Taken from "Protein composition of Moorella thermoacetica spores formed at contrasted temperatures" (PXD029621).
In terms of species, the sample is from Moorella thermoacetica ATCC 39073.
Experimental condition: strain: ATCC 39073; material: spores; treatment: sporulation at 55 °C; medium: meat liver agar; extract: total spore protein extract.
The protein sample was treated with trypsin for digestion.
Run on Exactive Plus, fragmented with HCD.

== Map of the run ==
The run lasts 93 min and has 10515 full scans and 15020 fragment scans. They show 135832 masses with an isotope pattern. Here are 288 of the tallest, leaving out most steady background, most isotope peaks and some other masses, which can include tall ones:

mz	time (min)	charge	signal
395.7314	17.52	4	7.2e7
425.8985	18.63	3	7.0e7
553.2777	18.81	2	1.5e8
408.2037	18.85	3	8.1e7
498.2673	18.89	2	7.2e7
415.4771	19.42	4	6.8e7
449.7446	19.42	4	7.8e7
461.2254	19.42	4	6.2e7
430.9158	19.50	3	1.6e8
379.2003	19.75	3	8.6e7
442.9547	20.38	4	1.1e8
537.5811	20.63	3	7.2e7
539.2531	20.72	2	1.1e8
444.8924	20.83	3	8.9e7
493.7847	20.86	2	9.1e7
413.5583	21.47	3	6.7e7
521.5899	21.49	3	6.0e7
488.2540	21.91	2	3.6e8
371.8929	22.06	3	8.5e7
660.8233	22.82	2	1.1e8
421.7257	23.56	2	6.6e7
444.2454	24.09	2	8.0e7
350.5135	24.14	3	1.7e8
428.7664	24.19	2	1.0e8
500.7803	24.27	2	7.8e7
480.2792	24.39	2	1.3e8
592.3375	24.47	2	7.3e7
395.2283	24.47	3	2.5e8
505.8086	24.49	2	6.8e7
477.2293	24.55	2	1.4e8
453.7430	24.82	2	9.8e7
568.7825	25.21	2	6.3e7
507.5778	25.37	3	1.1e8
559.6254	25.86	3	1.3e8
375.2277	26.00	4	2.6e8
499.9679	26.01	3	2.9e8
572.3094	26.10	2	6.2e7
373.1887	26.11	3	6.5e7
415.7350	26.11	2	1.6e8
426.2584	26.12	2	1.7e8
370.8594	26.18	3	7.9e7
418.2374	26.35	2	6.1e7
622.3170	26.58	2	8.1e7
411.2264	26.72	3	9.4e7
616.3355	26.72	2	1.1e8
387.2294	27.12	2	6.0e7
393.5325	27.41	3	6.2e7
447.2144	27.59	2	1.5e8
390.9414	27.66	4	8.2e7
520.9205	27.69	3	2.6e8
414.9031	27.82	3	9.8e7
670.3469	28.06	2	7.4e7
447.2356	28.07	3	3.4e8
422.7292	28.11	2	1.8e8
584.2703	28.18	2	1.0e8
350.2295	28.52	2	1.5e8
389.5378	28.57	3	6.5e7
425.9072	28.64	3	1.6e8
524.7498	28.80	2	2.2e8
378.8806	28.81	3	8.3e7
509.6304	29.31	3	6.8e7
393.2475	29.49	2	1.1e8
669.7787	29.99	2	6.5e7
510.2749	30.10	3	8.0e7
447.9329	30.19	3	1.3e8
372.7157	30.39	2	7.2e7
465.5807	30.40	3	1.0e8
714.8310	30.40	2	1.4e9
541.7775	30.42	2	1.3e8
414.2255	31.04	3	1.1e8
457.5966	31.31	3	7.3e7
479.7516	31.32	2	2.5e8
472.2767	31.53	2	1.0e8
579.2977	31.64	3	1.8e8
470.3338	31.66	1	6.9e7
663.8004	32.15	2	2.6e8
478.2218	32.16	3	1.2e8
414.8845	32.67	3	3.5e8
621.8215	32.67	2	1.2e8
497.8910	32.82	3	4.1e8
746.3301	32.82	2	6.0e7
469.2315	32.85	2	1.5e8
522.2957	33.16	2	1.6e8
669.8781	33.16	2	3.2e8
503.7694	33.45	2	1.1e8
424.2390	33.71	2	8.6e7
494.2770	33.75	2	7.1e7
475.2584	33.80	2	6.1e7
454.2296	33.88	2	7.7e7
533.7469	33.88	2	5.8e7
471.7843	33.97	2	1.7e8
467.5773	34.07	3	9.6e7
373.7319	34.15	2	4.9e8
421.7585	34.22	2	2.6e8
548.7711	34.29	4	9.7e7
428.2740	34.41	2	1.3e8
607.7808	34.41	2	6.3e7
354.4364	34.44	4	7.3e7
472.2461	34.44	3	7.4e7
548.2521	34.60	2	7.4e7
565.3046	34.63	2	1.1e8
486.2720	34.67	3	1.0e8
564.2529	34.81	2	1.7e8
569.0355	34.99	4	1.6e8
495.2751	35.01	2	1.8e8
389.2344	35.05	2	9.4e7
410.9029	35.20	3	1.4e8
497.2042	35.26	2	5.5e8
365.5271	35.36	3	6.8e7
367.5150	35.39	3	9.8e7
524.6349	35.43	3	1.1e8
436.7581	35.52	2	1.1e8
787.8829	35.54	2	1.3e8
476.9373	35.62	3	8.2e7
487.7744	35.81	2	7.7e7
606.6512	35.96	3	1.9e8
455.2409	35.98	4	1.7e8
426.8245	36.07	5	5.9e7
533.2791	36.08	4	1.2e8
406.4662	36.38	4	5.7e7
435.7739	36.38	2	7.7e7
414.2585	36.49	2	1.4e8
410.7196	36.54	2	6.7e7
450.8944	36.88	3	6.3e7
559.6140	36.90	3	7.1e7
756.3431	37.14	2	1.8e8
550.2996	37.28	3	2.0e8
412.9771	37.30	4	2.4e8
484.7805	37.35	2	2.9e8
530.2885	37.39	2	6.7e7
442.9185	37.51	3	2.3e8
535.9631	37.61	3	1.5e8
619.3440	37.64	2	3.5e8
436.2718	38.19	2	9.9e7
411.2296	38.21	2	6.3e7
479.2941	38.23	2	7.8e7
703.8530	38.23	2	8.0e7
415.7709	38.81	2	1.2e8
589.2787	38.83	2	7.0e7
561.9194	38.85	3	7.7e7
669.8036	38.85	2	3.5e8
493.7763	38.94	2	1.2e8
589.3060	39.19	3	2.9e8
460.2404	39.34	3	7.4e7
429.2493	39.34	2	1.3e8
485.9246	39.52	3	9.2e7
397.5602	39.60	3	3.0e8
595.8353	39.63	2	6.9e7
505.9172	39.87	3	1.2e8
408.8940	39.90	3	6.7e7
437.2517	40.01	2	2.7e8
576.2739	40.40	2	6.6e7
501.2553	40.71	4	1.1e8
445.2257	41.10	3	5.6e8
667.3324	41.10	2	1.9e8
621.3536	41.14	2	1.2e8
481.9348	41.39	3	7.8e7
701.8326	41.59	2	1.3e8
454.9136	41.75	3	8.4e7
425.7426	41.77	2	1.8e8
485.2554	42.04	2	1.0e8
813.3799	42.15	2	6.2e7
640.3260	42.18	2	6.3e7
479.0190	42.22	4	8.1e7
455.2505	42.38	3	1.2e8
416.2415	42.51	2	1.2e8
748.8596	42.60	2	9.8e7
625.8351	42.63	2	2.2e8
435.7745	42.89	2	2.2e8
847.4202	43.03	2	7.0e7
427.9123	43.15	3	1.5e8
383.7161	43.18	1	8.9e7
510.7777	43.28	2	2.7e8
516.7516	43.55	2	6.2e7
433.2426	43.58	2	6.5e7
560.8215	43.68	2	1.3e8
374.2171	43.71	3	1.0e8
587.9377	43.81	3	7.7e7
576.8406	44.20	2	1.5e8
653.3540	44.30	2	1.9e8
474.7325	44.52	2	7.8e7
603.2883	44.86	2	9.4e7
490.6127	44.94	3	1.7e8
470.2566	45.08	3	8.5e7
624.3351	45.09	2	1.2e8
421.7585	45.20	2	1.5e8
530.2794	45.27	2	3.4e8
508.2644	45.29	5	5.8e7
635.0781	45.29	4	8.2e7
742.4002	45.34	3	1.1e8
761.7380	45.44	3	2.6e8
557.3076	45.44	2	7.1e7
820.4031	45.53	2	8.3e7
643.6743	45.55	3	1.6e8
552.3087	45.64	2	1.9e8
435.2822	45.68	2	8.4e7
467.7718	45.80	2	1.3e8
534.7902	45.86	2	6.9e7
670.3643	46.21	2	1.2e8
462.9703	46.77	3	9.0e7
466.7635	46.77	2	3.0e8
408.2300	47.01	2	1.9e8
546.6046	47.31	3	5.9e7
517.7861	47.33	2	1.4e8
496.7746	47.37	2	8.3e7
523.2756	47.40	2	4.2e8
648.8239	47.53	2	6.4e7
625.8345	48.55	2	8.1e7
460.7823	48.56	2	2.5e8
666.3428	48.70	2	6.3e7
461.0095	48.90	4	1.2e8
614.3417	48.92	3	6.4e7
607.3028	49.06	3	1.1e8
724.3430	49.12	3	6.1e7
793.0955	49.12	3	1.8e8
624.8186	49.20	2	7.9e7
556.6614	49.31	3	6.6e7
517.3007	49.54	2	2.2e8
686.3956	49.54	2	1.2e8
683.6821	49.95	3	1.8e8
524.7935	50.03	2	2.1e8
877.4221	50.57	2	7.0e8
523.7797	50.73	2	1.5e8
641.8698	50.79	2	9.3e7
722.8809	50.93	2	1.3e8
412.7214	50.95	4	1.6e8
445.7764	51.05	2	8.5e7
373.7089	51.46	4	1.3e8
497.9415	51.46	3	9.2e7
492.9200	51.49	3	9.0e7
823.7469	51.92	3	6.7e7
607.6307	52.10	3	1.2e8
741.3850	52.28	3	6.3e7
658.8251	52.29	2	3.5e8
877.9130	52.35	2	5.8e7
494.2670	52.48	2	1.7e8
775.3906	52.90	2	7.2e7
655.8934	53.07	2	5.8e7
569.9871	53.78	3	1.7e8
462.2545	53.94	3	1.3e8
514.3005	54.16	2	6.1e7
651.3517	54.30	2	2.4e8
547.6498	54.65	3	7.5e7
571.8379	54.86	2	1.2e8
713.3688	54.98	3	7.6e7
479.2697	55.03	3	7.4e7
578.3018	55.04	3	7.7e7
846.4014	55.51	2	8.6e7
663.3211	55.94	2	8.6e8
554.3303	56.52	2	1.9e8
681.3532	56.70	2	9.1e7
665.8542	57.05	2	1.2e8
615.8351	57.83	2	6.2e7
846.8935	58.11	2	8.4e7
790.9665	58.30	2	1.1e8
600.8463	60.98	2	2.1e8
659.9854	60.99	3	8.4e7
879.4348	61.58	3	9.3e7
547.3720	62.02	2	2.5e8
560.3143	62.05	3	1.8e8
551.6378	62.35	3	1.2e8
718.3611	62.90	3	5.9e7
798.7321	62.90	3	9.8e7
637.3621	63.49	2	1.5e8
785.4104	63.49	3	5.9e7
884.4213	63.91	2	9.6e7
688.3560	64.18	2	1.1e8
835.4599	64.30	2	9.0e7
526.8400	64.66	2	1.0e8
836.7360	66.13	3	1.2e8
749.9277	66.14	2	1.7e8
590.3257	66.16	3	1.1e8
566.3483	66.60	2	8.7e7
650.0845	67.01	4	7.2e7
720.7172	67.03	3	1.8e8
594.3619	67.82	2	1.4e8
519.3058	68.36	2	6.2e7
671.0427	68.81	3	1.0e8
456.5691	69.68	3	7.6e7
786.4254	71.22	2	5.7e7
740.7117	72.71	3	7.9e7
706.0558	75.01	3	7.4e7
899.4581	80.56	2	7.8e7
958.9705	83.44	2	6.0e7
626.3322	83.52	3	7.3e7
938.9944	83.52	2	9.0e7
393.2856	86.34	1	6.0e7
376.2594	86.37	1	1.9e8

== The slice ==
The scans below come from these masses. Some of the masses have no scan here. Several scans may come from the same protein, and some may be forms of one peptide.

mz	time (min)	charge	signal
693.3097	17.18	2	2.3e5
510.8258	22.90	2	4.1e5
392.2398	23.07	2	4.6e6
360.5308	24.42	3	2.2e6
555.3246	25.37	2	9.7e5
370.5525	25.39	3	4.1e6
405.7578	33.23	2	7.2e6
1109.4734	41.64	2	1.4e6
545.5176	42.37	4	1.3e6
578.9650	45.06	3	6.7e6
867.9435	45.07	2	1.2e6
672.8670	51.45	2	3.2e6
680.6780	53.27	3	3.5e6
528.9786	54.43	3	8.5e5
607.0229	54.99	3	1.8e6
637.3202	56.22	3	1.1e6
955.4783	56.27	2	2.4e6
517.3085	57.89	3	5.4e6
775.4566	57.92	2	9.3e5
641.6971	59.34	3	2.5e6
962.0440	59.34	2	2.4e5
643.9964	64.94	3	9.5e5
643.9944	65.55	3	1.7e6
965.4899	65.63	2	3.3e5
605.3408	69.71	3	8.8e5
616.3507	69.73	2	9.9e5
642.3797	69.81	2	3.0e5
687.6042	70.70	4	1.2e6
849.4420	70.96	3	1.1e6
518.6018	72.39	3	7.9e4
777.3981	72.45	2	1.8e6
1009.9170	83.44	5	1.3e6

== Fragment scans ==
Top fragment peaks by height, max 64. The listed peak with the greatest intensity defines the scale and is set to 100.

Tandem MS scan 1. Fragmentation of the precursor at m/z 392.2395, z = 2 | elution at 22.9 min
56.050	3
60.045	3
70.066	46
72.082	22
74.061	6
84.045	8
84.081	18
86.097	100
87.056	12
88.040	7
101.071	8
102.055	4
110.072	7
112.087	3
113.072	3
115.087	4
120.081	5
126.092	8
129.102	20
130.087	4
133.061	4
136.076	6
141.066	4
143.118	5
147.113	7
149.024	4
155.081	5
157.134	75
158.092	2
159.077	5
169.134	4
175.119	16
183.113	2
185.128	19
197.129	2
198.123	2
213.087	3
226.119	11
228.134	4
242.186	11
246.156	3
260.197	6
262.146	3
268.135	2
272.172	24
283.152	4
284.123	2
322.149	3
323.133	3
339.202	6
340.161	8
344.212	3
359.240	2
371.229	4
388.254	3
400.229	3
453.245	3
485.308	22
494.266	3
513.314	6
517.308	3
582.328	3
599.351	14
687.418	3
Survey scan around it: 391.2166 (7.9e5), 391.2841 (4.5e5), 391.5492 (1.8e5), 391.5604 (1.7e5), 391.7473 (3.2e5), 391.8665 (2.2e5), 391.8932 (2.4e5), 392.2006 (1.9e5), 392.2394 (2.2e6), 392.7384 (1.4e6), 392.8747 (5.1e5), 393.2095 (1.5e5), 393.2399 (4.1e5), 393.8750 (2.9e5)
Fragment ions:
147.113,y1+ +K
260.197,y2+ +L
388.254,y3+ +Q
485.308,y4+ +P
599.351,y5+ +N
185.128,b2+ +AL
129.102,y1-H2O+
130.087,y1-NH3+
242.186,y2-H2O+
371.229,y3-NH3+
582.328,y5-NH3+
157.134,a2+
198.123,internal PQ-CO
226.119,internal PQ
228.134,internal LN
339.202,internal PQL
340.161,internal NPQ
453.245,internal LNPQ
70.066,imm P
84.045,imm Q-NH3
84.081,imm K-NH3
86.097,imm L/I
87.056,imm N
101.071,imm Q
What it could be:
* ALNPQLK 99%

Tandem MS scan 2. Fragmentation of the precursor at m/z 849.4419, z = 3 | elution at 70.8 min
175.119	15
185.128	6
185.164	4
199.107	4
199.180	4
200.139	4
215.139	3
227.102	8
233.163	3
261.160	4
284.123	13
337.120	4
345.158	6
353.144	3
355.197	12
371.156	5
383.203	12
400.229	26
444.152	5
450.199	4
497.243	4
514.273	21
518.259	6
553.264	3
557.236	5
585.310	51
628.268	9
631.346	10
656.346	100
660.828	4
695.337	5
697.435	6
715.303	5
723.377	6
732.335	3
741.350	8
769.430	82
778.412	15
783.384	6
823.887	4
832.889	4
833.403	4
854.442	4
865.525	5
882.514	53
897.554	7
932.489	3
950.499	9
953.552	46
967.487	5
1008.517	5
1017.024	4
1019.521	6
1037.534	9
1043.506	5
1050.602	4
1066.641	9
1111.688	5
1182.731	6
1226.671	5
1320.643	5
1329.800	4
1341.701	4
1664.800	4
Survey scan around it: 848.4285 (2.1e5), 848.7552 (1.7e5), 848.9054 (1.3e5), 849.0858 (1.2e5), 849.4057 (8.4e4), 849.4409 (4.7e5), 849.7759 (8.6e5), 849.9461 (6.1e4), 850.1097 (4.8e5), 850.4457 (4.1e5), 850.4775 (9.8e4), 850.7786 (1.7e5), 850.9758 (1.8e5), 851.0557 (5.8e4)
Fragment ions:
175.119,y1+ +R
400.229,y4+ +PGA
514.273,y5+ +N
585.310,y6+ +A
656.346,y7+ +A
769.430,y8+ +L
882.514,y9+ +L
953.552,y10+ +A
1066.641,y11+ +L
1226.671,y12+ +C(+57.02)
1341.701,y13+ +D
227.102,b2+ +PE
355.197,b3+ +K
518.259,b4+ +Y
631.346,b5+ +L
778.412,b6+ +F
950.499,b8+ +AT
1037.534,b9+ +S
1320.643,b12+ +PAD
660.828,b12++
1664.800,b15+ +C(+57.02)LA
1017.024,b19++
383.203,y4-NH3+
497.243,y5-NH3+
932.489,b8-H2O+
1019.521,b9-H2O+
732.335,b13-NH3++
1008.517,b19-NH3++
199.107,a2+
185.128,internal LA
233.163,internal LF-CO
261.160,internal LF
284.123,internal PAD
345.158,internal C(+57.02)LA
371.156,internal SPAD
444.152,internal PADC(+57.02)
557.236,internal PADC(+57.02)L
What it could be:
* PEKYLFATSPADC(+57.02)LALLAANPGAR 99%

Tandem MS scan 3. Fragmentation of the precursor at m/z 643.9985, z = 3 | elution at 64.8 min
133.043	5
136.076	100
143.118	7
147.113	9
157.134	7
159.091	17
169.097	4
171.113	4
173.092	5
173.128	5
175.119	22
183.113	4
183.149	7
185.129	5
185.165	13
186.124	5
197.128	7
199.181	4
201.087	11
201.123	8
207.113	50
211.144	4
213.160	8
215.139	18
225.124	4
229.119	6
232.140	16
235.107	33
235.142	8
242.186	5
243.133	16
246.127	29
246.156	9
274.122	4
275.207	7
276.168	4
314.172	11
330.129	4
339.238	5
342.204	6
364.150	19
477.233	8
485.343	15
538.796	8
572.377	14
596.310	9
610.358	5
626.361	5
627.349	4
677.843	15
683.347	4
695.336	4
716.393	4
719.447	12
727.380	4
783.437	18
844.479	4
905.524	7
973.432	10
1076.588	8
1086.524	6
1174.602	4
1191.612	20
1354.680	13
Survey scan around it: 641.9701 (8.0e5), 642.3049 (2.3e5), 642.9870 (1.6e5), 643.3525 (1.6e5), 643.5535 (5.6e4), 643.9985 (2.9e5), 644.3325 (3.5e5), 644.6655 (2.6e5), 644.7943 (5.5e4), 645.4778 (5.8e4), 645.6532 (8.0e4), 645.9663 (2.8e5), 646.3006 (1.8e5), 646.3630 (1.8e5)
Fragment ions:
147.113,y1+ +K
275.207,y2+ +K
485.343,y4+ +PL
572.377,y5+ +S
719.447,y6+ +F
905.524,y7+ +W
1076.588,y9+ +GN
538.796,y9++
1191.612,y10+ +D
596.310,y10++
1354.680,y11+ +Y
677.843,y11++
727.380,y12++ +V
235.107,b2+ +YA
364.150,b3+ +E
477.233,b4+ +L
207.113,a2+
173.092,internal AE-CO
183.149,internal PL-CO
185.165,internal LV-CO
201.087,internal AE
211.144,internal PL
213.160,internal LV
215.139,internal EL-CO
225.124,internal EL-H2O
242.186,internal LK
243.133,internal EL
314.172,internal AEL
339.238,internal PLK
342.204,internal ELV
136.076,imm Y
159.091,imm W
What it could be:
* YAELVYDGNWFSPLKK 99%

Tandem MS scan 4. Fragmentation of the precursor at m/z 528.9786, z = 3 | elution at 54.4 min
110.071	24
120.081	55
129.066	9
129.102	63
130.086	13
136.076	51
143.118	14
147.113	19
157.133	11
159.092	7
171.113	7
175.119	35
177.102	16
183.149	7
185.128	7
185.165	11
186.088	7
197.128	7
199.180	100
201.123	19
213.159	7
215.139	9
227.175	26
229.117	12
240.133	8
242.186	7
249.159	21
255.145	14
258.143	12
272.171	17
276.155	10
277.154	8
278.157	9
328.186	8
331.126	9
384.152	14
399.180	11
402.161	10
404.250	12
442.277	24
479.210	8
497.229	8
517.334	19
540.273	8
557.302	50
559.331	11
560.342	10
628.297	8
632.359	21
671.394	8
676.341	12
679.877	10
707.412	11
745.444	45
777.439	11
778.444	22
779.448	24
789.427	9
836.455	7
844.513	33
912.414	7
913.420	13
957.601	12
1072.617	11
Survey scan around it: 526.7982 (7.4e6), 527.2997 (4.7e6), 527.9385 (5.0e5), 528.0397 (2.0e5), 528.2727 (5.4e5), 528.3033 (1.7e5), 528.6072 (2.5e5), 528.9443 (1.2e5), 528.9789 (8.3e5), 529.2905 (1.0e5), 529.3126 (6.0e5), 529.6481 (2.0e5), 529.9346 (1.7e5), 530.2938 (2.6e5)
Fragment ions:
147.113,y1+ +K
276.155,y2+ +E
404.250,y3+ +K
517.334,y4+ +L
632.359,y5+ +D
745.444,y6+ +I
844.513,y7+ +V
957.601,y8+ +L
1072.617,y9+ +D
679.877,y13++
227.175,b2+ +LI
129.102,y1-H2O+
130.086,y1-NH3+
258.143,y2-H2O+
199.180,a2+
186.088,internal AGG
328.186,internal DLV
331.126,internal GGTD
What it could be:
* LIAGGTDLVIDLKEK 99%

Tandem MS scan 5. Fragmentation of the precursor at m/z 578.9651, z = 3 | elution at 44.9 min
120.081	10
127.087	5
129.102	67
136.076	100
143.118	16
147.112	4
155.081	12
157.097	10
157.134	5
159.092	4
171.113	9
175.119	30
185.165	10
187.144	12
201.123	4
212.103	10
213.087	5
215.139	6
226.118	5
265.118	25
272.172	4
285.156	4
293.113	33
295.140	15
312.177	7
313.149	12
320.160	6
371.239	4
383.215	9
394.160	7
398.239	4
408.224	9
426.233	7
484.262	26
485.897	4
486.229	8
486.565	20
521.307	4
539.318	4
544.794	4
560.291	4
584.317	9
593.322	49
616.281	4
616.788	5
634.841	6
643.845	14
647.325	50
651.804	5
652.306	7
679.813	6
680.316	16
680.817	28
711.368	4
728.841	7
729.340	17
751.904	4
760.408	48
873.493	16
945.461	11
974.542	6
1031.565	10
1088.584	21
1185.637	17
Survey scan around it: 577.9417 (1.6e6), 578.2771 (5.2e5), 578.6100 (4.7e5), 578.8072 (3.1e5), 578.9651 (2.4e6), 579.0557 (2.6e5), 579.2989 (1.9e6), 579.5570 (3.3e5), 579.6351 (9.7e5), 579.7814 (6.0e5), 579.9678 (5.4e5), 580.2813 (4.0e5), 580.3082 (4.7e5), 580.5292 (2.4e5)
Fragment ions:
175.119,y1+ +R
312.177,y2+ +H
383.215,y3+ +A
484.262,y4+ +T
647.325,y5+ +Y
760.408,y6+ +L
873.493,y7+ +I
974.542,y8+ +T
1031.565,y9+ +G
544.794,y10++ +G
1185.637,y11+ +P
593.322,y11++
643.845,y12++ +T
157.097,b2+ +GV
320.160,b3+ +Y
584.317,y11-H2O++
634.841,y12-H2O++
129.102,a2+
127.087,internal PG-CO
155.081,internal PG
187.144,internal TI-CO
212.103,internal PGG
215.139,internal TI
265.118,internal YT
293.113,internal YE
313.149,internal TPGG
394.160,internal YET
426.233,internal PGGTI
539.318,internal PGGTIL
136.076,imm Y
What it could be:
* GVYETPGGTILYTAHR 99%

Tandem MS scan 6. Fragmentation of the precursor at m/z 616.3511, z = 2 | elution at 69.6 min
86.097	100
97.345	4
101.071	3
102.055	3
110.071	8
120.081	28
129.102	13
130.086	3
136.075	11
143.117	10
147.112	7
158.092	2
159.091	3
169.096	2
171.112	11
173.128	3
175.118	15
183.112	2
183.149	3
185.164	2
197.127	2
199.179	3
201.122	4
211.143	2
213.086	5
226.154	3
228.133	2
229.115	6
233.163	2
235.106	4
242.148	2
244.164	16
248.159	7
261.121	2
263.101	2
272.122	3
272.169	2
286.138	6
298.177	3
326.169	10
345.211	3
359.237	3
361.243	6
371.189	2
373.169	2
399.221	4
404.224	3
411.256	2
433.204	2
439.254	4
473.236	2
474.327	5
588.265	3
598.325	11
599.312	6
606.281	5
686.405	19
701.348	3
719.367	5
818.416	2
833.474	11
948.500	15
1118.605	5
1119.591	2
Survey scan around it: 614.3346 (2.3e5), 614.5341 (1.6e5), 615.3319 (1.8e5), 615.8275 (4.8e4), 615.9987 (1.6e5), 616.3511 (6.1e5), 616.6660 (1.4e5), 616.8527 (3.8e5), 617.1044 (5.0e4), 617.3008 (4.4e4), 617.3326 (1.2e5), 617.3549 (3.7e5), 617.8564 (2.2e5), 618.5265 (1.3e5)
Fragment ions:
147.112,y1+ +K
248.159,y2+ +T
361.243,y3+ +I
474.327,y4+ +I
686.405,y6+ +PD
833.474,y7+ +F
948.500,y8+ +D
1118.605,y10+ +GI
171.112,b2+ +LG
399.221,b4+ +ID
129.102,y1-H2O+
130.086,y1-NH3+
143.117,a2+
201.122,internal ID-CO
213.086,internal PD
229.115,internal ID
235.106,internal DF-CO
263.101,internal DF
286.138,internal GID
326.169,internal PDI
433.204,internal GIDF
439.254,internal PDII
473.236,internal IDFP
86.097,imm L/I
120.081,imm F
What it could be:
* LGIDFPDIITK 99%

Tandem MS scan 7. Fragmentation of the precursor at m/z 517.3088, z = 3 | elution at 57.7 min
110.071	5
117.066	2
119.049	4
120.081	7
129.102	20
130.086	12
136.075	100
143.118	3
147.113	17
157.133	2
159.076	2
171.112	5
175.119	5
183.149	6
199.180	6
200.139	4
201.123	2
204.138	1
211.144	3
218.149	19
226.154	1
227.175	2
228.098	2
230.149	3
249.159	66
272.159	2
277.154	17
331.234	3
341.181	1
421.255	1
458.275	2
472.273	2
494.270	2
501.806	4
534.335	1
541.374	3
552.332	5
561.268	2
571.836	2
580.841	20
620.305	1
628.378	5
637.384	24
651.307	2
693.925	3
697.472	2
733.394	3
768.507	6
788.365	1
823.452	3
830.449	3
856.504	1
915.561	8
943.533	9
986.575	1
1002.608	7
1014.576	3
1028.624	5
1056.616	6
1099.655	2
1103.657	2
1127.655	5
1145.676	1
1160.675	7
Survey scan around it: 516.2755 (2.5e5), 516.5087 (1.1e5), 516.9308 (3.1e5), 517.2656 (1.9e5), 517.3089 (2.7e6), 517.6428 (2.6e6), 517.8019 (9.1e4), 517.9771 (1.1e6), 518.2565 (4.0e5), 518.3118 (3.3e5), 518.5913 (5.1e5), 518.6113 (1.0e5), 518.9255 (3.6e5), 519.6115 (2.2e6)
Fragment ions:
147.113,y1+ +K
218.149,y2+ +A
331.234,y3+ +I
541.374,y5+ +PL
697.472,y6+ +R
768.507,y7+ +A
1002.608,y9+ +SF
501.806,y9++
1103.657,y10+ +T
552.332,y10++
1160.675,y11+ +G
580.841,y11++
637.384,y12++ +L
693.925,y13++ +L
277.154,b2+ +YL
129.102,y1-H2O+
130.086,y1-NH3+
200.139,y2-H2O+
201.123,y2-NH3+
571.836,y11-H2O++
628.378,y12-H2O++
249.159,a2+
143.118,internal LG-CO
159.076,internal GT
171.112,internal LG
183.149,internal PL-CO
199.180,internal LL-CO
211.144,internal PL
227.175,internal LL
272.159,internal LGT
120.081,imm F
136.075,imm Y
What it could be:
* YLLGTSFARPLIAK 99%

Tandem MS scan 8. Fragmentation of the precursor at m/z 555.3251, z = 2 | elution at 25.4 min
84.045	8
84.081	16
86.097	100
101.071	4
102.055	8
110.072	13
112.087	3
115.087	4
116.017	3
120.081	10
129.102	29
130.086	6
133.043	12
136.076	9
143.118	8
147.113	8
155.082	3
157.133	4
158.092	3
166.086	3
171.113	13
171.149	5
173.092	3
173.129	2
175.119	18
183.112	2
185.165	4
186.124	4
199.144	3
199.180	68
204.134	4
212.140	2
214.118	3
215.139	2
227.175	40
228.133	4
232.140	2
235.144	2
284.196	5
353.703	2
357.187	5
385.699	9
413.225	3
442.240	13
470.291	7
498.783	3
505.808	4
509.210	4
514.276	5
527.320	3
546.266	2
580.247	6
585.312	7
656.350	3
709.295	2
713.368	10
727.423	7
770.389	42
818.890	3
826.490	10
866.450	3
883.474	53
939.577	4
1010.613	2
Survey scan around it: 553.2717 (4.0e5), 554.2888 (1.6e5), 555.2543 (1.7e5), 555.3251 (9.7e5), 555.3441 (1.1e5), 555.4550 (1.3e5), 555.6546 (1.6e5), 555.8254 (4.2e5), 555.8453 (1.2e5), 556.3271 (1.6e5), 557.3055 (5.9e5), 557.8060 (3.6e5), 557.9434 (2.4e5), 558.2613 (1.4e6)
Fragment ions:
175.119,y1+ +R
413.225,y3+ +HT
514.276,y4+ +T
585.312,y5+ +A
656.350,y6+ +A
713.368,y7+ +G
357.187,y7++
770.389,y8+ +G
385.699,y8++
883.474,y9+ +L
442.240,y9++
498.783,y10++ +I
227.175,b2+ +II
158.092,y1-NH3+
866.450,y9-NH3+
199.180,a2+
143.118,internal LG-CO
155.082,internal AT-H2O
171.113,internal LG
173.092,internal AT
228.133,internal LGG
284.196,internal ILG
86.097,imm L/I
110.072,imm H
112.087,imm R-NH3
What it could be:
* IILGGAATHTR 99%

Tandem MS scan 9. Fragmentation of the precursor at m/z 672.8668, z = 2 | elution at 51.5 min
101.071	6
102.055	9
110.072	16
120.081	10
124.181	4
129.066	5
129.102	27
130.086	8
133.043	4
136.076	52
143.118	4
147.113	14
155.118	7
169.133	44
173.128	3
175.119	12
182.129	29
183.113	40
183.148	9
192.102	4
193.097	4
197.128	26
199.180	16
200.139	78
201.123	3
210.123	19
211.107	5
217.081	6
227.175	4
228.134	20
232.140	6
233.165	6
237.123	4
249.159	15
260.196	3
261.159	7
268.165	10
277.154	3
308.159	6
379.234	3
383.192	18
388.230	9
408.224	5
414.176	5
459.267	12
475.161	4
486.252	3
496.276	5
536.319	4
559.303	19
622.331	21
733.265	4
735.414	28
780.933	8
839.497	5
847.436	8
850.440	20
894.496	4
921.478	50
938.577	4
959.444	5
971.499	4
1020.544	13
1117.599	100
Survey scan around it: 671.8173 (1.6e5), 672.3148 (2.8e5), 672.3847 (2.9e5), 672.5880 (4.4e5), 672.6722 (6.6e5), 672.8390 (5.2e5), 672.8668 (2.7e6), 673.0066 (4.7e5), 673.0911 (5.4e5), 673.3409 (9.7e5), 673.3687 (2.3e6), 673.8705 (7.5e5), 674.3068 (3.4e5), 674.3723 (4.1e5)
Fragment ions:
175.119,y1+ +R
232.140,y2+ +G
388.230,y4+ +GV
459.267,y5+ +A
622.331,y6+ +Y
735.414,y7+ +L
850.440,y8+ +D
921.478,y9+ +A
1020.544,y10+ +V
1117.599,y11+ +P
559.303,y11++
228.134,b2+ +QV
210.123,b2-H2O+
211.107,b2-NH3+
308.159,b3-NH3+
101.071,a1+
200.139,a2+
129.066,internal AG
169.133,internal VP-CO
197.128,internal VP
249.159,internal LY-CO
268.165,internal PVA
277.154,internal LY
383.192,internal PVAD
496.276,internal PVADL
136.076,imm Y
What it could be:
* QVPVADLYAGVGR 99%

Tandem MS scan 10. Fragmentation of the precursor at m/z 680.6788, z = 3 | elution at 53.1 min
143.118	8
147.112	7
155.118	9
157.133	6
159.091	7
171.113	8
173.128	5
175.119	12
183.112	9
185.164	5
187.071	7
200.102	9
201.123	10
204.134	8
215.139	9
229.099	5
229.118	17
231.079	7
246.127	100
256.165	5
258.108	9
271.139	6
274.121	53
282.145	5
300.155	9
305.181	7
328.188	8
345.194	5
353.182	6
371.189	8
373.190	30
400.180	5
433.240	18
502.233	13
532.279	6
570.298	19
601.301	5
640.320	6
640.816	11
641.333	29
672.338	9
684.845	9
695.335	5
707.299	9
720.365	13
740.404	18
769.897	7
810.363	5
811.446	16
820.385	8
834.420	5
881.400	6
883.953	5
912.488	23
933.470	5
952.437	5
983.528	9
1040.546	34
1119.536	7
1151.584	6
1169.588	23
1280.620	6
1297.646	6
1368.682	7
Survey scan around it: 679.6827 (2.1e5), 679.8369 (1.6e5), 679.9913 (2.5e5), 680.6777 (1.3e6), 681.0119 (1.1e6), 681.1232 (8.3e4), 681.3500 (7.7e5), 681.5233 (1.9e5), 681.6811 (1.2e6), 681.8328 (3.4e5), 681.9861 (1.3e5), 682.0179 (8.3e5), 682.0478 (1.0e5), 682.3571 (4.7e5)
Fragment ions:
147.112,y1+ +K
204.134,y2+ +G
305.181,y3+ +T
433.240,y5+ +GA
570.298,y6+ +H
641.333,y7+ +A
740.404,y8+ +V
811.446,y9+ +A
912.488,y10+ +T
983.528,y11+ +A
1040.546,y12+ +G
1169.588,y13+ +E
1297.646,y14+ +Q
1368.682,y15+ +A
684.845,y15++
720.365,y16++ +A
769.897,y17++ +V
834.420,y18++ +E
883.953,y19++ +V
274.121,b2+ +C(+57.02)L
373.190,b3+ +V
502.233,b4+ +E
601.301,b5+ +V
672.338,b6+ +A
1151.584,y13-H2O+
1280.620,y14-NH3+
640.320,y14-H2O++
640.816,y14-NH3++
246.127,a2+
345.194,a3+
143.118,internal VA-CO
171.113,internal VA
187.071,internal EG
200.102,internal AQ
201.123,internal VE-CO
229.118,internal VE
258.108,internal QE
271.139,internal AAQ
282.145,internal EVA-H2O
300.155,internal EVA
328.188,internal VEV
371.189,internal EVAA
400.180,internal AAQE
What it could be:
* C(+57.02)LVEVAAQEGATAVAHGATGK 99%

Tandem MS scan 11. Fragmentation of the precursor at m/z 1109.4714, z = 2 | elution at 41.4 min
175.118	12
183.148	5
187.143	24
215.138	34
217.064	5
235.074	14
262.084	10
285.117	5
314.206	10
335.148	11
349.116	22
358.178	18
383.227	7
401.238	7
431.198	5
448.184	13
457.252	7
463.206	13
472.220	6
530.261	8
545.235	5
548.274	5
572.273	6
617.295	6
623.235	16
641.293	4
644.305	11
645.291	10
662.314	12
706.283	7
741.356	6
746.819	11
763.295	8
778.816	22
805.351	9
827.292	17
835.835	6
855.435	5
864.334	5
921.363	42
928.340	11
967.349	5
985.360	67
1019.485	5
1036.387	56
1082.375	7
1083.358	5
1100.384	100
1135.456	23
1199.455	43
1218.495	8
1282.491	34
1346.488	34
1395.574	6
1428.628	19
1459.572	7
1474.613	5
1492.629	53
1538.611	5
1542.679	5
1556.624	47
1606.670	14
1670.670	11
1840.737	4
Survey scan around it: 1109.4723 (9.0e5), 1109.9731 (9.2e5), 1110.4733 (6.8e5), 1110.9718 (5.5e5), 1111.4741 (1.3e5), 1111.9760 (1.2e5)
Fragment ions: none made
What it could be: no peptide assigned

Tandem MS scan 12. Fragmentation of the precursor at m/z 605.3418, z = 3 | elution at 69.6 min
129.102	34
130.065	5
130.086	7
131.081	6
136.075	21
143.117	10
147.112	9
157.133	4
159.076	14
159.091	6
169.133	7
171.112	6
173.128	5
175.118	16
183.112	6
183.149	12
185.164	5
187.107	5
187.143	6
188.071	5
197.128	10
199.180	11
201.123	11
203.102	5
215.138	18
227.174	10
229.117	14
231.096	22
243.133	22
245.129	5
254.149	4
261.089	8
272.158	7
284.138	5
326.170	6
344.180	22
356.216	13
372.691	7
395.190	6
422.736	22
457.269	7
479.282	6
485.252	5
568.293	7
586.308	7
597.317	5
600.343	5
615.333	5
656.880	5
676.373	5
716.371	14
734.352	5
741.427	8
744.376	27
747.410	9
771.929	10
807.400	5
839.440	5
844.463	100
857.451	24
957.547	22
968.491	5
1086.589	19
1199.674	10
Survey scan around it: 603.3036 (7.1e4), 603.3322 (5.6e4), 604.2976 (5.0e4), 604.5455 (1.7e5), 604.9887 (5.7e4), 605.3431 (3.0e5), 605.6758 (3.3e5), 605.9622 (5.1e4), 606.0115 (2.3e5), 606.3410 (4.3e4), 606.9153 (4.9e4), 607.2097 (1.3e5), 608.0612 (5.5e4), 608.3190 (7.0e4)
Fragment ions:
147.112,y1+ +K
676.373,y5+
747.410,y6+ +A
844.463,y7+ +P
422.736,y7++
957.547,y8+ +L
479.282,y8++
1086.589,y9+ +E
1199.674,y10+ +L
600.343,y10++
656.880,y11++ +L
771.929,y13++ +TE
159.076,b2+ +TG
272.158,b3+ +I
615.333,b6+ +TEL
857.451,b8+ +LE
129.102,y1-H2O+
130.086,y1-NH3+
254.149,b3-H2O+
597.317,b6-H2O+
839.440,b8-H2O+
131.081,a2+
143.117,internal GI-CO
171.112,internal GI
187.143,internal IT-CO
197.128,internal IT-H2O
199.180,internal LL-CO
203.102,internal TE-CO
215.138,internal IT
227.174,internal LL
231.096,internal TE
243.133,internal EL
245.129,internal PF
326.170,internal ITE-H2O
344.180,internal ITE
356.216,internal ELL
What it could be:
* TGITELLELPAERPFK 99%

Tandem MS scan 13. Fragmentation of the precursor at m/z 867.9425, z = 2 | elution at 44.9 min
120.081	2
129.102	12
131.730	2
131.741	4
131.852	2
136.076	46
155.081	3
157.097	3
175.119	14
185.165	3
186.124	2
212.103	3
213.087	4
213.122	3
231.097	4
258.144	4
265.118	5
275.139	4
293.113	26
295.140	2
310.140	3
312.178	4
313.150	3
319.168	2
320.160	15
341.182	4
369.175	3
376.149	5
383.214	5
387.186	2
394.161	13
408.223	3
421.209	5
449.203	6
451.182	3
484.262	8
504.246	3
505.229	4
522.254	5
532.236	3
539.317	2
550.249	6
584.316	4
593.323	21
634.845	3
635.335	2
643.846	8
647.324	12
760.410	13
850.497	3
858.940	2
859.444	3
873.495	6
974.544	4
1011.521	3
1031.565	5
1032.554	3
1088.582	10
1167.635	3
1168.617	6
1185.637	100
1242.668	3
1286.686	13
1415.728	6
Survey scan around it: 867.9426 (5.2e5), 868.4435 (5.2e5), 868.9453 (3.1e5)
Same neutral mass as scan 5, in a different charge state and at about the same time. Shared peaks include scan 5's y5+, y6+, y7+, y8+, y9+, y11+, y11++ and y12++.
Fragment ions:
175.119,y1+ +R
312.178,y2+ +H
383.214,y3+ +A
484.262,y4+ +T
647.324,y5+ +Y
760.410,y6+ +L
873.495,y7+ +I
974.544,y8+ +T
1031.565,y9+ +G
1185.637,y11+ +PG
593.323,y11++
1286.686,y12+ +T
643.846,y12++
1415.728,y13+ +E
157.097,b2+ +GV
320.160,b3+ +Y
449.203,b4+ +E
550.249,b5+ +T
1167.635,y11-H2O+
1168.617,y11-NH3+
584.316,y11-H2O++
634.845,y12-H2O++
635.335,y12-NH3++
532.236,b5-H2O+
129.102,a2+
421.209,a4+
522.254,a5+
858.940,p-H2O++
155.081,internal PG
212.103,internal PGG
213.087,internal ET-H2O
231.097,internal ET
265.118,internal YT
293.113,internal YE
313.150,internal TPGG
376.149,internal YET-H2O
394.161,internal YET
539.317,internal PGGTIL
136.076,imm Y
859.444,p-H2O++ isotope
What it could be:
* GVYETPGGTILYTAHR 99%

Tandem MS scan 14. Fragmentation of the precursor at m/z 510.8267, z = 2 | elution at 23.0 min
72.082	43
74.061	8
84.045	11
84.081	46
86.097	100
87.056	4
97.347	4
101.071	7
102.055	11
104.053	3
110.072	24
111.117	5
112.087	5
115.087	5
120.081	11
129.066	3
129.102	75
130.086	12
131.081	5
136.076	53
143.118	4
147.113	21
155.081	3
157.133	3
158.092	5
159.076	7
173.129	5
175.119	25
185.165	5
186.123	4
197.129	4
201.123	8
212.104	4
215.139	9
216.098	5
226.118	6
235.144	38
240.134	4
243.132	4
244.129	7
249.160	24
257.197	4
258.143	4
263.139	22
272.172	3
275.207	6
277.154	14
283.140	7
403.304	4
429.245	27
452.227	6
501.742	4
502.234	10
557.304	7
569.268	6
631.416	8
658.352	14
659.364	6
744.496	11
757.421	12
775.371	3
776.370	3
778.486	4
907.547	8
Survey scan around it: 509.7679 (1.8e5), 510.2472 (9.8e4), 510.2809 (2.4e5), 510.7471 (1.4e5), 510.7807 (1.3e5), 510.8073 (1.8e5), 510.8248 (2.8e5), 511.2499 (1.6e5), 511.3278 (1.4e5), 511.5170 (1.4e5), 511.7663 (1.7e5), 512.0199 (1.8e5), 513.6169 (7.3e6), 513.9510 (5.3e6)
Fragment ions:
147.113,y1+ +K
275.207,y2+ +K
403.304,y3+ +K
631.416,y5+ +LD
744.496,y6+ +I
277.154,b2+ +IY
129.102,y1-H2O+
130.086,y1-NH3+
257.197,y2-H2O+
249.160,a2+
84.081,imm K-NH3
86.097,imm L/I
136.076,imm Y
What it could be:
* IYILDKKK 99%
Likely co-fragmented peptide: VYVTGAPGQK, charge 2, m/z 510.28; its peaks: b2+ 263.139, y4+ 429.245, y6+ 557.304, y7+ 658.352, y8+ 757.421

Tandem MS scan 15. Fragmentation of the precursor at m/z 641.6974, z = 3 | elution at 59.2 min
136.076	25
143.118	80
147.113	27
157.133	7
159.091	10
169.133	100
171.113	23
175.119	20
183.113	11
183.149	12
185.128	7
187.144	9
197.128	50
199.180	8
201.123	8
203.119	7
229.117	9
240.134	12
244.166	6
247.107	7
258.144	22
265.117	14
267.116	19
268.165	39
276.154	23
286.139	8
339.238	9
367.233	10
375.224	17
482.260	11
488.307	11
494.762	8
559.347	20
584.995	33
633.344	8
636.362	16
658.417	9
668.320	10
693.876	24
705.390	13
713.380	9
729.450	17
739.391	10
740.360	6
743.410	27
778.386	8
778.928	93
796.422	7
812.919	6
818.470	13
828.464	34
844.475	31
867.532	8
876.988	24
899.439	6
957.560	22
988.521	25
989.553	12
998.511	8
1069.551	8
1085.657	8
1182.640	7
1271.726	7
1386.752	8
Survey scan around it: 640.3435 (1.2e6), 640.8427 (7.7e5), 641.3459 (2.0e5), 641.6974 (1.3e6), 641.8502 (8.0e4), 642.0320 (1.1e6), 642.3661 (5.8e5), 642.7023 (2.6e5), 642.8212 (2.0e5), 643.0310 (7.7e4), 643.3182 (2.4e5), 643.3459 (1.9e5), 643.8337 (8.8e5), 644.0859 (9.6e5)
Fragment ions:
147.113,y1+ +K
276.154,y2+ +E
375.224,y3+ +V
488.307,y4+ +L
559.347,y5+ +A
658.417,y6+ +V
729.450,y7+ +A
844.475,y8+ +D
957.560,y9+ +L
1085.657,y10+ +K
1271.726,y12+ +GE
636.362,y12++
1386.752,y13+ +D
693.876,y13++
743.410,y14++ +V
778.928,y15++ +A
828.464,y16++ +V
876.988,y17++ +P
584.995,y17+++
171.113,b2+ +GI
268.165,b3+ +P
367.233,b4+ +V
633.344,b13++
258.144,y2-H2O+
143.118,a2+
339.238,a4+
157.133,internal AL-CO
169.133,internal PV-CO
185.128,internal AL
197.128,internal PV
201.123,internal LD-CO
229.117,internal LD
286.139,internal AVD
482.260,internal PVAVD
What it could be:
* GIPVAVDGEKLDAVALVEK 99%

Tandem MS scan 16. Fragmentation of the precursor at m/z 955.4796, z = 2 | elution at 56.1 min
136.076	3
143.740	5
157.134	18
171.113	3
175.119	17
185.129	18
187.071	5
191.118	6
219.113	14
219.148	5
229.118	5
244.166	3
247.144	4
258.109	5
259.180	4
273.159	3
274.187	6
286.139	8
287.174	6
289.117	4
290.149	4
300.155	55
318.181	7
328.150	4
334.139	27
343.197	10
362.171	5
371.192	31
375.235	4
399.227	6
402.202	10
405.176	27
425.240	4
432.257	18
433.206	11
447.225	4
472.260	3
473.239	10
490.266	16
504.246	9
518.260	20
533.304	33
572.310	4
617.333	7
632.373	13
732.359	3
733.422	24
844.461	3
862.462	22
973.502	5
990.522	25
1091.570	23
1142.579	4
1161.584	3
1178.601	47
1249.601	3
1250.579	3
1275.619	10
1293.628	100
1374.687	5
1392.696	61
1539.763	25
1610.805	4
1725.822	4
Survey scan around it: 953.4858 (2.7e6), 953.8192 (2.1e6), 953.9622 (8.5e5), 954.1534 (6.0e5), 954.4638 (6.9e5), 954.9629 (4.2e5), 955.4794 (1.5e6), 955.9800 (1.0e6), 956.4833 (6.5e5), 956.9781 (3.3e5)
Fragment ions:
175.119,y1+ +R
274.187,y2+ +V
375.235,y3+ +T
432.257,y4+ +G
533.304,y5+ +T
632.373,y6+ +V
733.422,y7+ +T
862.462,y8+ +E
990.522,y9+ +Q
1091.570,y10+ +T
1178.601,y11+ +S
1293.628,y12+ +D
1392.696,y13+ +V
1539.763,y14+ +F
1610.805,y15+ +A
1725.822,y16+ +D
185.129,b2+ +AL
300.155,b3+ +D
371.192,b4+ +A
518.260,b5+ +F
617.333,b6+ +V
732.359,b7+ +D
844.461,y8-H2O+
973.502,y9-NH3+
1161.584,y11-NH3+
1275.619,y12-H2O+
1374.687,y13-H2O+
157.134,a2+
343.197,a4+
490.266,a5+
187.071,internal DA
191.118,internal AF-CO
219.113,internal AF
219.148,internal FV-CO
229.118,internal LD
247.144,internal FV
258.109,internal QE
318.181,internal AFV
334.139,internal DAF
362.171,internal FVD
433.206,internal DAFV
447.225,internal LDAF
What it could be:
* ALDAFVDSTQETVTGTVR 99%

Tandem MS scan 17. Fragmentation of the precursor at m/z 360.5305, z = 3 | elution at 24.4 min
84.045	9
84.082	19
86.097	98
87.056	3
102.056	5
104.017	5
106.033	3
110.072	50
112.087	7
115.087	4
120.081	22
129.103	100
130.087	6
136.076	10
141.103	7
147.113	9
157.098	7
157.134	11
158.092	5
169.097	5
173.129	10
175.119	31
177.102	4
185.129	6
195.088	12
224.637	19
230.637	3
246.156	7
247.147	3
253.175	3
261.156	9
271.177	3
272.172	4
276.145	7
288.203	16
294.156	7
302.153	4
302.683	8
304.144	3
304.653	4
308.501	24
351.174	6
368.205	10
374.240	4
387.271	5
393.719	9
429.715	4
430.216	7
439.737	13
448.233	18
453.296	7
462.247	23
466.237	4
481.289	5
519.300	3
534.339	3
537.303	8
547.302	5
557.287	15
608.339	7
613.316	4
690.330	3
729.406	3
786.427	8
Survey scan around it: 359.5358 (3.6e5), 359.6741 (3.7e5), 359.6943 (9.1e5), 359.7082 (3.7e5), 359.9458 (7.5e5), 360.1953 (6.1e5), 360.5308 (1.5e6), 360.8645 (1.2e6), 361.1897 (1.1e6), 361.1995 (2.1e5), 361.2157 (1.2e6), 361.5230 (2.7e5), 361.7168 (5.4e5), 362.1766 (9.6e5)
Fragment ions: none made
What it could be: none found

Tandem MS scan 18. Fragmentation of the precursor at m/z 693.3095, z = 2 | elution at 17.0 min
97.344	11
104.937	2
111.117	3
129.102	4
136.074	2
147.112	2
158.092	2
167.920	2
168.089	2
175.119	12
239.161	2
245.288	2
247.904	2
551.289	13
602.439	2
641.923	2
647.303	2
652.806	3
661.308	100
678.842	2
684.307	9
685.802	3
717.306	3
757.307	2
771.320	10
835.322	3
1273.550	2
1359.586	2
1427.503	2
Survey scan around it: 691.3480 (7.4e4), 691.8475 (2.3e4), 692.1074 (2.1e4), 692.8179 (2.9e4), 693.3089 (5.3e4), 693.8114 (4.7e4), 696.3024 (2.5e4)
Fragment ions:
175.119,y1+ +R
551.289,y5+
835.322,b7+
158.092,y1-NH3+
661.308,p-CH4SO++
684.307,p-H2O++
136.074,imm Y
What it could be:
* SREEAM(+15.99)DYAAAR 60%

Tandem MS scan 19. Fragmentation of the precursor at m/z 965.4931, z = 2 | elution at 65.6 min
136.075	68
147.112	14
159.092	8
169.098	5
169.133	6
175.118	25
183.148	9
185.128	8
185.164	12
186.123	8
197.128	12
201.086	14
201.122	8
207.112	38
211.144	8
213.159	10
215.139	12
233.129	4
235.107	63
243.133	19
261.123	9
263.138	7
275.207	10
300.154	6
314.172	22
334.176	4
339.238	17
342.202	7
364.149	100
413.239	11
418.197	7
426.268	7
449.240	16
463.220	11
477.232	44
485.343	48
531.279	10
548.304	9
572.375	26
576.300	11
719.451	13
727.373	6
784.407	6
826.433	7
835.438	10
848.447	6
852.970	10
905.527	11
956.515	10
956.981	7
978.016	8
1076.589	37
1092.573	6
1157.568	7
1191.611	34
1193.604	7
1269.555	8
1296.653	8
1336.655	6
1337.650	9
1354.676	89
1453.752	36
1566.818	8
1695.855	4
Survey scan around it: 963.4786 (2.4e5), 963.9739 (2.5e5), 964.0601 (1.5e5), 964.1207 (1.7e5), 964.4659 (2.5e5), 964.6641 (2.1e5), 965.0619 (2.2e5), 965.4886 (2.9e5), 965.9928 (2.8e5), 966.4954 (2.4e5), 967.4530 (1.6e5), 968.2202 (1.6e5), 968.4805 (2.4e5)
The same neutral mass as scan 3, in a different charge state. The peaks in common include that scan's y2+, y4+, y5+, y7+, y9+, y10+, y11+ and y12++.
Fragment ions:
147.112,y1+ +K
275.207,y2+ +K
485.343,y4+ +PL
572.375,y5+ +S
905.527,y7+ +WF
1076.589,y9+ +GN
1191.611,y10+ +D
1354.676,y11+ +Y
1453.752,y12+ +V
727.373,y12++
1566.818,y13+ +L
1695.855,y14+ +E
235.107,b2+ +YA
364.149,b3+ +E
477.232,b4+ +L
576.300,b5+ +V
1336.655,y11-H2O+
1337.650,y11-NH3+
207.112,a2+
449.240,a4+
548.304,a5+
956.981,p-NH3++
183.148,internal PL-CO
185.164,internal LV-CO
201.086,internal AE
211.144,internal PL
213.159,internal LV
215.139,internal EL-CO
243.133,internal EL
263.138,internal VY
314.172,internal AEL
339.238,internal PLK
342.202,internal ELV
413.239,internal AELV
426.268,internal SPLK
136.075,imm Y
159.092,imm W
What it could be:
* YAELVYDGNWFSPLKK 99%

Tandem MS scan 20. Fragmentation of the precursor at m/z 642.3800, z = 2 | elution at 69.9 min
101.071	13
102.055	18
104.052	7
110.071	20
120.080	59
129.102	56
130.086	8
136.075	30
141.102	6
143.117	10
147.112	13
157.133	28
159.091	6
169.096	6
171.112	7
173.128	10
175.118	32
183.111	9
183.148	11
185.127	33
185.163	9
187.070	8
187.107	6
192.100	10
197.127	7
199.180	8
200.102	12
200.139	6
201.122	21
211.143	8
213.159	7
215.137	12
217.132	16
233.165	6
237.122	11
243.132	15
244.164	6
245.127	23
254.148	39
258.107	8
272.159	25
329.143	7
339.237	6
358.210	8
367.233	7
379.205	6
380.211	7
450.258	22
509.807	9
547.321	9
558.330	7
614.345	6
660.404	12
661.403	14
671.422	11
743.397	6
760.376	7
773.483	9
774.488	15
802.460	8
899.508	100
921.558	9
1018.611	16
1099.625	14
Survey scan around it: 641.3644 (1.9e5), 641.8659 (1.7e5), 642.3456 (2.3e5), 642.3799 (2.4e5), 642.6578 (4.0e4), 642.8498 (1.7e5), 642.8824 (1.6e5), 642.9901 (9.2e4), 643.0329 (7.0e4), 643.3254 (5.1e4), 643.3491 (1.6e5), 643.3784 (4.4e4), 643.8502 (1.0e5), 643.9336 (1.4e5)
Fragment ions:
175.118,y1+ +R
558.330,y5+
671.422,y6+ +L
802.460,y7+ +M
899.508,y8+ +P
450.258,y8++
1099.625,y10+ +SL
185.127,b2+ +AL
272.159,b3+ +S
254.148,b3-H2O+
367.233,b4-H2O+
157.133,a2+
244.164,a3+
104.052,imm M
What it could be:
* ALSLPMLNVAVR 99%

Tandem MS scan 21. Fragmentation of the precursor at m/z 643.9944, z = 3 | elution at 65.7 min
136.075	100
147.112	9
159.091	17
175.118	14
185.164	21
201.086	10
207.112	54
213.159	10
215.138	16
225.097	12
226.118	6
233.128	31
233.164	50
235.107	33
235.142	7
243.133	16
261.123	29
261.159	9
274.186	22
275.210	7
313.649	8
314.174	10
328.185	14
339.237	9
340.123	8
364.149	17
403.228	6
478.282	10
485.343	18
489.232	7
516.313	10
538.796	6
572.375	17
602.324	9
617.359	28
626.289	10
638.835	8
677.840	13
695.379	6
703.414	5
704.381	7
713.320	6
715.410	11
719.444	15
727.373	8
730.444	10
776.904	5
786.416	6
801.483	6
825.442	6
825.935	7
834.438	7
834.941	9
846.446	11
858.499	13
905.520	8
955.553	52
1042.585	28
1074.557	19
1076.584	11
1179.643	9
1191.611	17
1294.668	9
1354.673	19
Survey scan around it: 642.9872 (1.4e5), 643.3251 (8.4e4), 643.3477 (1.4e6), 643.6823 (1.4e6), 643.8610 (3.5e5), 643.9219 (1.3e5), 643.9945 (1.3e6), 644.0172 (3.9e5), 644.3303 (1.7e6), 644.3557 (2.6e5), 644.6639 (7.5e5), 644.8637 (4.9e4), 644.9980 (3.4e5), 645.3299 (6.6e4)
The same neutral mass as scan 19, in a different charge state and at about the same time. The peaks in common include scan 19's y2+, y4+, y5+, y7+, y9+, y10+, y11+ and y12++.
Fragment ions:
147.112,y1+ +K
275.210,y2+ +K
485.343,y4+ +PL
572.375,y5+ +S
719.444,y6+ +F
905.520,y7+ +W
1076.584,y9+ +GN
538.796,y9++
1191.611,y10+ +D
1354.673,y11+ +Y
677.840,y11++
727.373,y12++ +V
235.107,b2+ +YA
364.149,b3+ +E
207.112,a2+
339.237,internal PLK
136.075,imm Y
159.091,imm W
What it could be:
* YAELVYDGNWFSPLKK 99%

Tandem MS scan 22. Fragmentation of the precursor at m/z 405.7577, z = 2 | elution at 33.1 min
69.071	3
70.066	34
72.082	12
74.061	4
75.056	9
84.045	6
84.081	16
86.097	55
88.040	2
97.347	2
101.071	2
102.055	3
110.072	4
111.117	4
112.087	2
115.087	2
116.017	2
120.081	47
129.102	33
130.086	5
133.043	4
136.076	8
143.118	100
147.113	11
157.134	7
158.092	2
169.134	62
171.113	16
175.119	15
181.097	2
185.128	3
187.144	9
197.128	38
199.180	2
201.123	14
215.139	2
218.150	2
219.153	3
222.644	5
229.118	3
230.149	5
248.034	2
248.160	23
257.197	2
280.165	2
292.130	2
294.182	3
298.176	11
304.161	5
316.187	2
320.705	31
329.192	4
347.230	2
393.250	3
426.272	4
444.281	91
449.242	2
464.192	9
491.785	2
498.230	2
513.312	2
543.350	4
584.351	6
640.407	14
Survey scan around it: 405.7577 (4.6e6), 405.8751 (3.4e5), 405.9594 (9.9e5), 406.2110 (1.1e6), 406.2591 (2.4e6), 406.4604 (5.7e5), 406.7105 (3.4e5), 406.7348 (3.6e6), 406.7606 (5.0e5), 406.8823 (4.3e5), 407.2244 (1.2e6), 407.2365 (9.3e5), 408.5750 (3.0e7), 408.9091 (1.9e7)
Fragment ions:
147.113,y1+ +K
248.160,y2+ +T
347.230,y3+ +V
444.281,y4+ +P
222.644,y4++
543.350,y5+ +V
640.407,y6+ +P
320.705,y6++
171.113,b2+ +GI
129.102,y1-H2O+
130.086,y1-NH3+
230.149,y2-H2O+
426.272,y4-H2O+
143.118,a2+
169.134,internal PV-CO
197.128,internal PV
201.123,internal VT
280.165,internal PVT-H2O
294.182,internal PVP
298.176,internal PVT
393.250,internal PVPV
70.066,imm P
72.082,imm V
74.061,imm T
84.081,imm K-NH3
86.097,imm L/I
What it could be:
* GIPVPVTK 99%

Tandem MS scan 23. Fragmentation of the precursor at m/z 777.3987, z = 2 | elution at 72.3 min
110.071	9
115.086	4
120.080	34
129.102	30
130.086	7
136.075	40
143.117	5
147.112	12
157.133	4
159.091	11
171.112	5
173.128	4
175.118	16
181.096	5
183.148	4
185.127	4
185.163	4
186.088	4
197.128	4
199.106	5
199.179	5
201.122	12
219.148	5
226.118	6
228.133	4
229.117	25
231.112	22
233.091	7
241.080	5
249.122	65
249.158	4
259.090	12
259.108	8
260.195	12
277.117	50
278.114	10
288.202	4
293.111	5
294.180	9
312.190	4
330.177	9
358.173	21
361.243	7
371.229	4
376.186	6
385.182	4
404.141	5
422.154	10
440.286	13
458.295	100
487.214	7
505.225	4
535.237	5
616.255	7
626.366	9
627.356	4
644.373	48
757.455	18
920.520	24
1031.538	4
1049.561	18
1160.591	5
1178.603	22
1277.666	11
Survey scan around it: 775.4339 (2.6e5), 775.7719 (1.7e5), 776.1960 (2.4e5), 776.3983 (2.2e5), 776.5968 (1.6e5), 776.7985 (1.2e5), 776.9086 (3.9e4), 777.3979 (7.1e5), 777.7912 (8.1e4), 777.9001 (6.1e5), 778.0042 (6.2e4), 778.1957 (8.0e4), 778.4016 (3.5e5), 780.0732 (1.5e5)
Fragment ions:
147.112,y1+ +K
260.195,y2+ +L
361.243,y3+ +T
458.295,y4+ +P
644.373,y5+ +W
757.455,y6+ +I
920.520,y7+ +Y
1049.561,y8+ +E
1178.603,y9+ +E
1277.666,y10+ +V
277.117,b2+ +EF
376.186,b3+ +V
505.225,b4+ +E
129.102,y1-H2O+
130.086,y1-NH3+
440.286,y4-H2O+
626.366,y5-H2O+
1160.591,y9-H2O+
259.108,b2-H2O+
358.173,b3-H2O+
487.214,b4-H2O+
616.255,b5-H2O+
249.122,a2+
171.112,internal PT-CO
181.096,internal PT-H2O
199.106,internal PT
201.122,internal VE-CO
229.117,internal VE
241.080,internal EE-H2O
259.090,internal EE
293.111,internal EY
294.180,internal PTL-H2O
312.190,internal PTL
385.182,internal WPT
404.141,internal EEY-H2O
422.154,internal EEY
535.237,internal EEYI
120.080,imm F
136.075,imm Y
159.091,imm W
What it could be:
* EFVEEYIWPTLK 99%

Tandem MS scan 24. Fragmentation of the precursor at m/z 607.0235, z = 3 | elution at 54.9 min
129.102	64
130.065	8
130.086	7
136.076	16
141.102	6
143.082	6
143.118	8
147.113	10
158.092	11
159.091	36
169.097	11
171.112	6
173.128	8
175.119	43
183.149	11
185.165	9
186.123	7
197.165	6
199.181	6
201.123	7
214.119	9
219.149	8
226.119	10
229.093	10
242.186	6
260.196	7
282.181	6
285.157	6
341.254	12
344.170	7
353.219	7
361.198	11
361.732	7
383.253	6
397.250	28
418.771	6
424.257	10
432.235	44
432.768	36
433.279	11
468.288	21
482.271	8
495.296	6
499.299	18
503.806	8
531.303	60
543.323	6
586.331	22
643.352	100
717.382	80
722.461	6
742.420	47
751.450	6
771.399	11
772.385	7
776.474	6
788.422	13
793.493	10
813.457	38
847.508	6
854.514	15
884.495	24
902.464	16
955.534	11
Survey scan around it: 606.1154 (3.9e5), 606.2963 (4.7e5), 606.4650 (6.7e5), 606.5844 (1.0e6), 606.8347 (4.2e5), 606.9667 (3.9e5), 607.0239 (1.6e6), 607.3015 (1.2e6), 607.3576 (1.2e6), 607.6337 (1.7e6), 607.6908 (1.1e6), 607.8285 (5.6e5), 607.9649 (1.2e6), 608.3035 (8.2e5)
Fragment ions:
175.119,y1+ +R
499.299,y4+ +PQV
586.331,y5+ +S
643.352,y6+ +G
742.420,y7+ +V
813.457,y8+ +A
884.495,y9+ +A
955.534,y10+ +A
722.461,b7+
361.732,b7++
793.493,b8+ +A
397.250,b8++
432.768,b9++ +A
468.288,b10++ +A
503.806,b11++ +A
158.092,y1-NH3+
482.271,y4-NH3+
285.157,y5-NH3++
353.219,b3-NH3+
847.508,b9-NH3+
424.257,b9-NH3++
495.296,b11-NH3++
141.102,internal PA-CO
143.082,internal AA
143.118,internal AV-CO
169.097,internal PA
171.112,internal AV
214.119,internal AAA
226.119,internal PQ
282.181,internal LPA
What it could be:
* QKLPALAAAAAAVGSPQVR 99%
Likely co-fragmented peptide: KIVSDGNGM(+15.99)NAWVAWR, charge 3, m/z 607.30; its peaks: b2+ 242.186, b3+ 341.254, y2+ 361.198, y3+ 432.235, y4+ 531.303, y5+ 717.382, b8+ 771.399, y6+ 788.422, y7+ 902.464

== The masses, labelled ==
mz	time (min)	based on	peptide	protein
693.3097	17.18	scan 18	SREEAM(+15.99)DYAAAR (uncertain)	argG, if the peptide is right
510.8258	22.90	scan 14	IYILDKKK	argG
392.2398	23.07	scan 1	ALNPQLK	argG
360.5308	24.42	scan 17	unknown	-
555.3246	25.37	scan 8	IILGGAATHTR	Molybdopterin dehydrogenase, FAD-binding protein (Q2RH35)
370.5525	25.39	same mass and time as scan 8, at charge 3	IILGGAATHTR	Molybdopterin dehydrogenase, FAD-binding protein (Q2RH35)
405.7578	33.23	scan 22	GIPVPVTK	argG
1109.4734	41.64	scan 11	unknown	-
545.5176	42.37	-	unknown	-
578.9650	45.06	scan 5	GVYETPGGTILYTAHR	argG
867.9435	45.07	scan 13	GVYETPGGTILYTAHR	argG
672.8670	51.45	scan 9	QVPVADLYAGVGR	Molybdopterin dehydrogenase, FAD-binding protein (Q2RH35)
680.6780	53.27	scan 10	C(+57.02)LVEVAAQEGATAVAHGATGK	argG
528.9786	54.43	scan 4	LIAGGTDLVIDLKEK	Molybdopterin dehydrogenase, FAD-binding protein (Q2RH35)
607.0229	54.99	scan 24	QKLPALAAAAAAVGSPQVR	Molybdopterin dehydrogenase, FAD-binding protein (Q2RH35)
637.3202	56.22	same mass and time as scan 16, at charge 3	ALDAFVDSTQETVTGTVR	argG
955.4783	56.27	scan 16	ALDAFVDSTQETVTGTVR	argG
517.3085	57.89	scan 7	YLLGTSFARPLIAK	argG
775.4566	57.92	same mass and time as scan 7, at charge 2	YLLGTSFARPLIAK	argG
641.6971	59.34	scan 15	GIPVAVDGEKLDAVALVEK	argG
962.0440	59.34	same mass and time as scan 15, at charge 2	GIPVAVDGEKLDAVALVEK	argG
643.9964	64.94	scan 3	YAELVYDGNWFSPLKK	argG
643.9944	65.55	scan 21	YAELVYDGNWFSPLKK	argG
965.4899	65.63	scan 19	YAELVYDGNWFSPLKK	argG
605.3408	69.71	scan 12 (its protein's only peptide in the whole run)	TGITELLELPAERPFK	siroheme decarboxylase (Q2RGF2) (rests on one peptide)
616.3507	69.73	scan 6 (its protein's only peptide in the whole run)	LGIDFPDIITK	Anti-sigma-factor antagonist (STAS) domain protein (Q2RIF4) (rests on one peptide)
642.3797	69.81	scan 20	ALSLPMLNVAVR	Molybdopterin dehydrogenase, FAD-binding protein (Q2RH35)
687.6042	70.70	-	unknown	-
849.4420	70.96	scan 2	PEKYLFATSPADC(+57.02)LALLAANPGAR	Molybdopterin dehydrogenase, FAD-binding protein (Q2RH35)
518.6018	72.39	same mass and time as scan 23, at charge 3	EFVEEYIWPTLK	argG
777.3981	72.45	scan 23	EFVEEYIWPTLK	argG
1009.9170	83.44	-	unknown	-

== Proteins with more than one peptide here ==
- Scans 1, 3, 5, 7, 10, 13, 14, 15, 16, 19, 21, 22 and 23: 10 peptides of Argininosuccinate synthase (argG, Q2RG67). These scans cover residues 64-83, 92-126, 139-145, 169-176, 231-249, 276-291 and 313-346 of its 408 residues. Scan 18 may belong here too.
- Scans 2, 4, 8, 9, 20 and 24: 6 peptides of Molybdopterin dehydrogenase, FAD-binding protein (Moth_1956, Q2RH35). These scans cover residues 2-40, 66-76, 85-103, 142-154 and 188-199 of its 295 residues.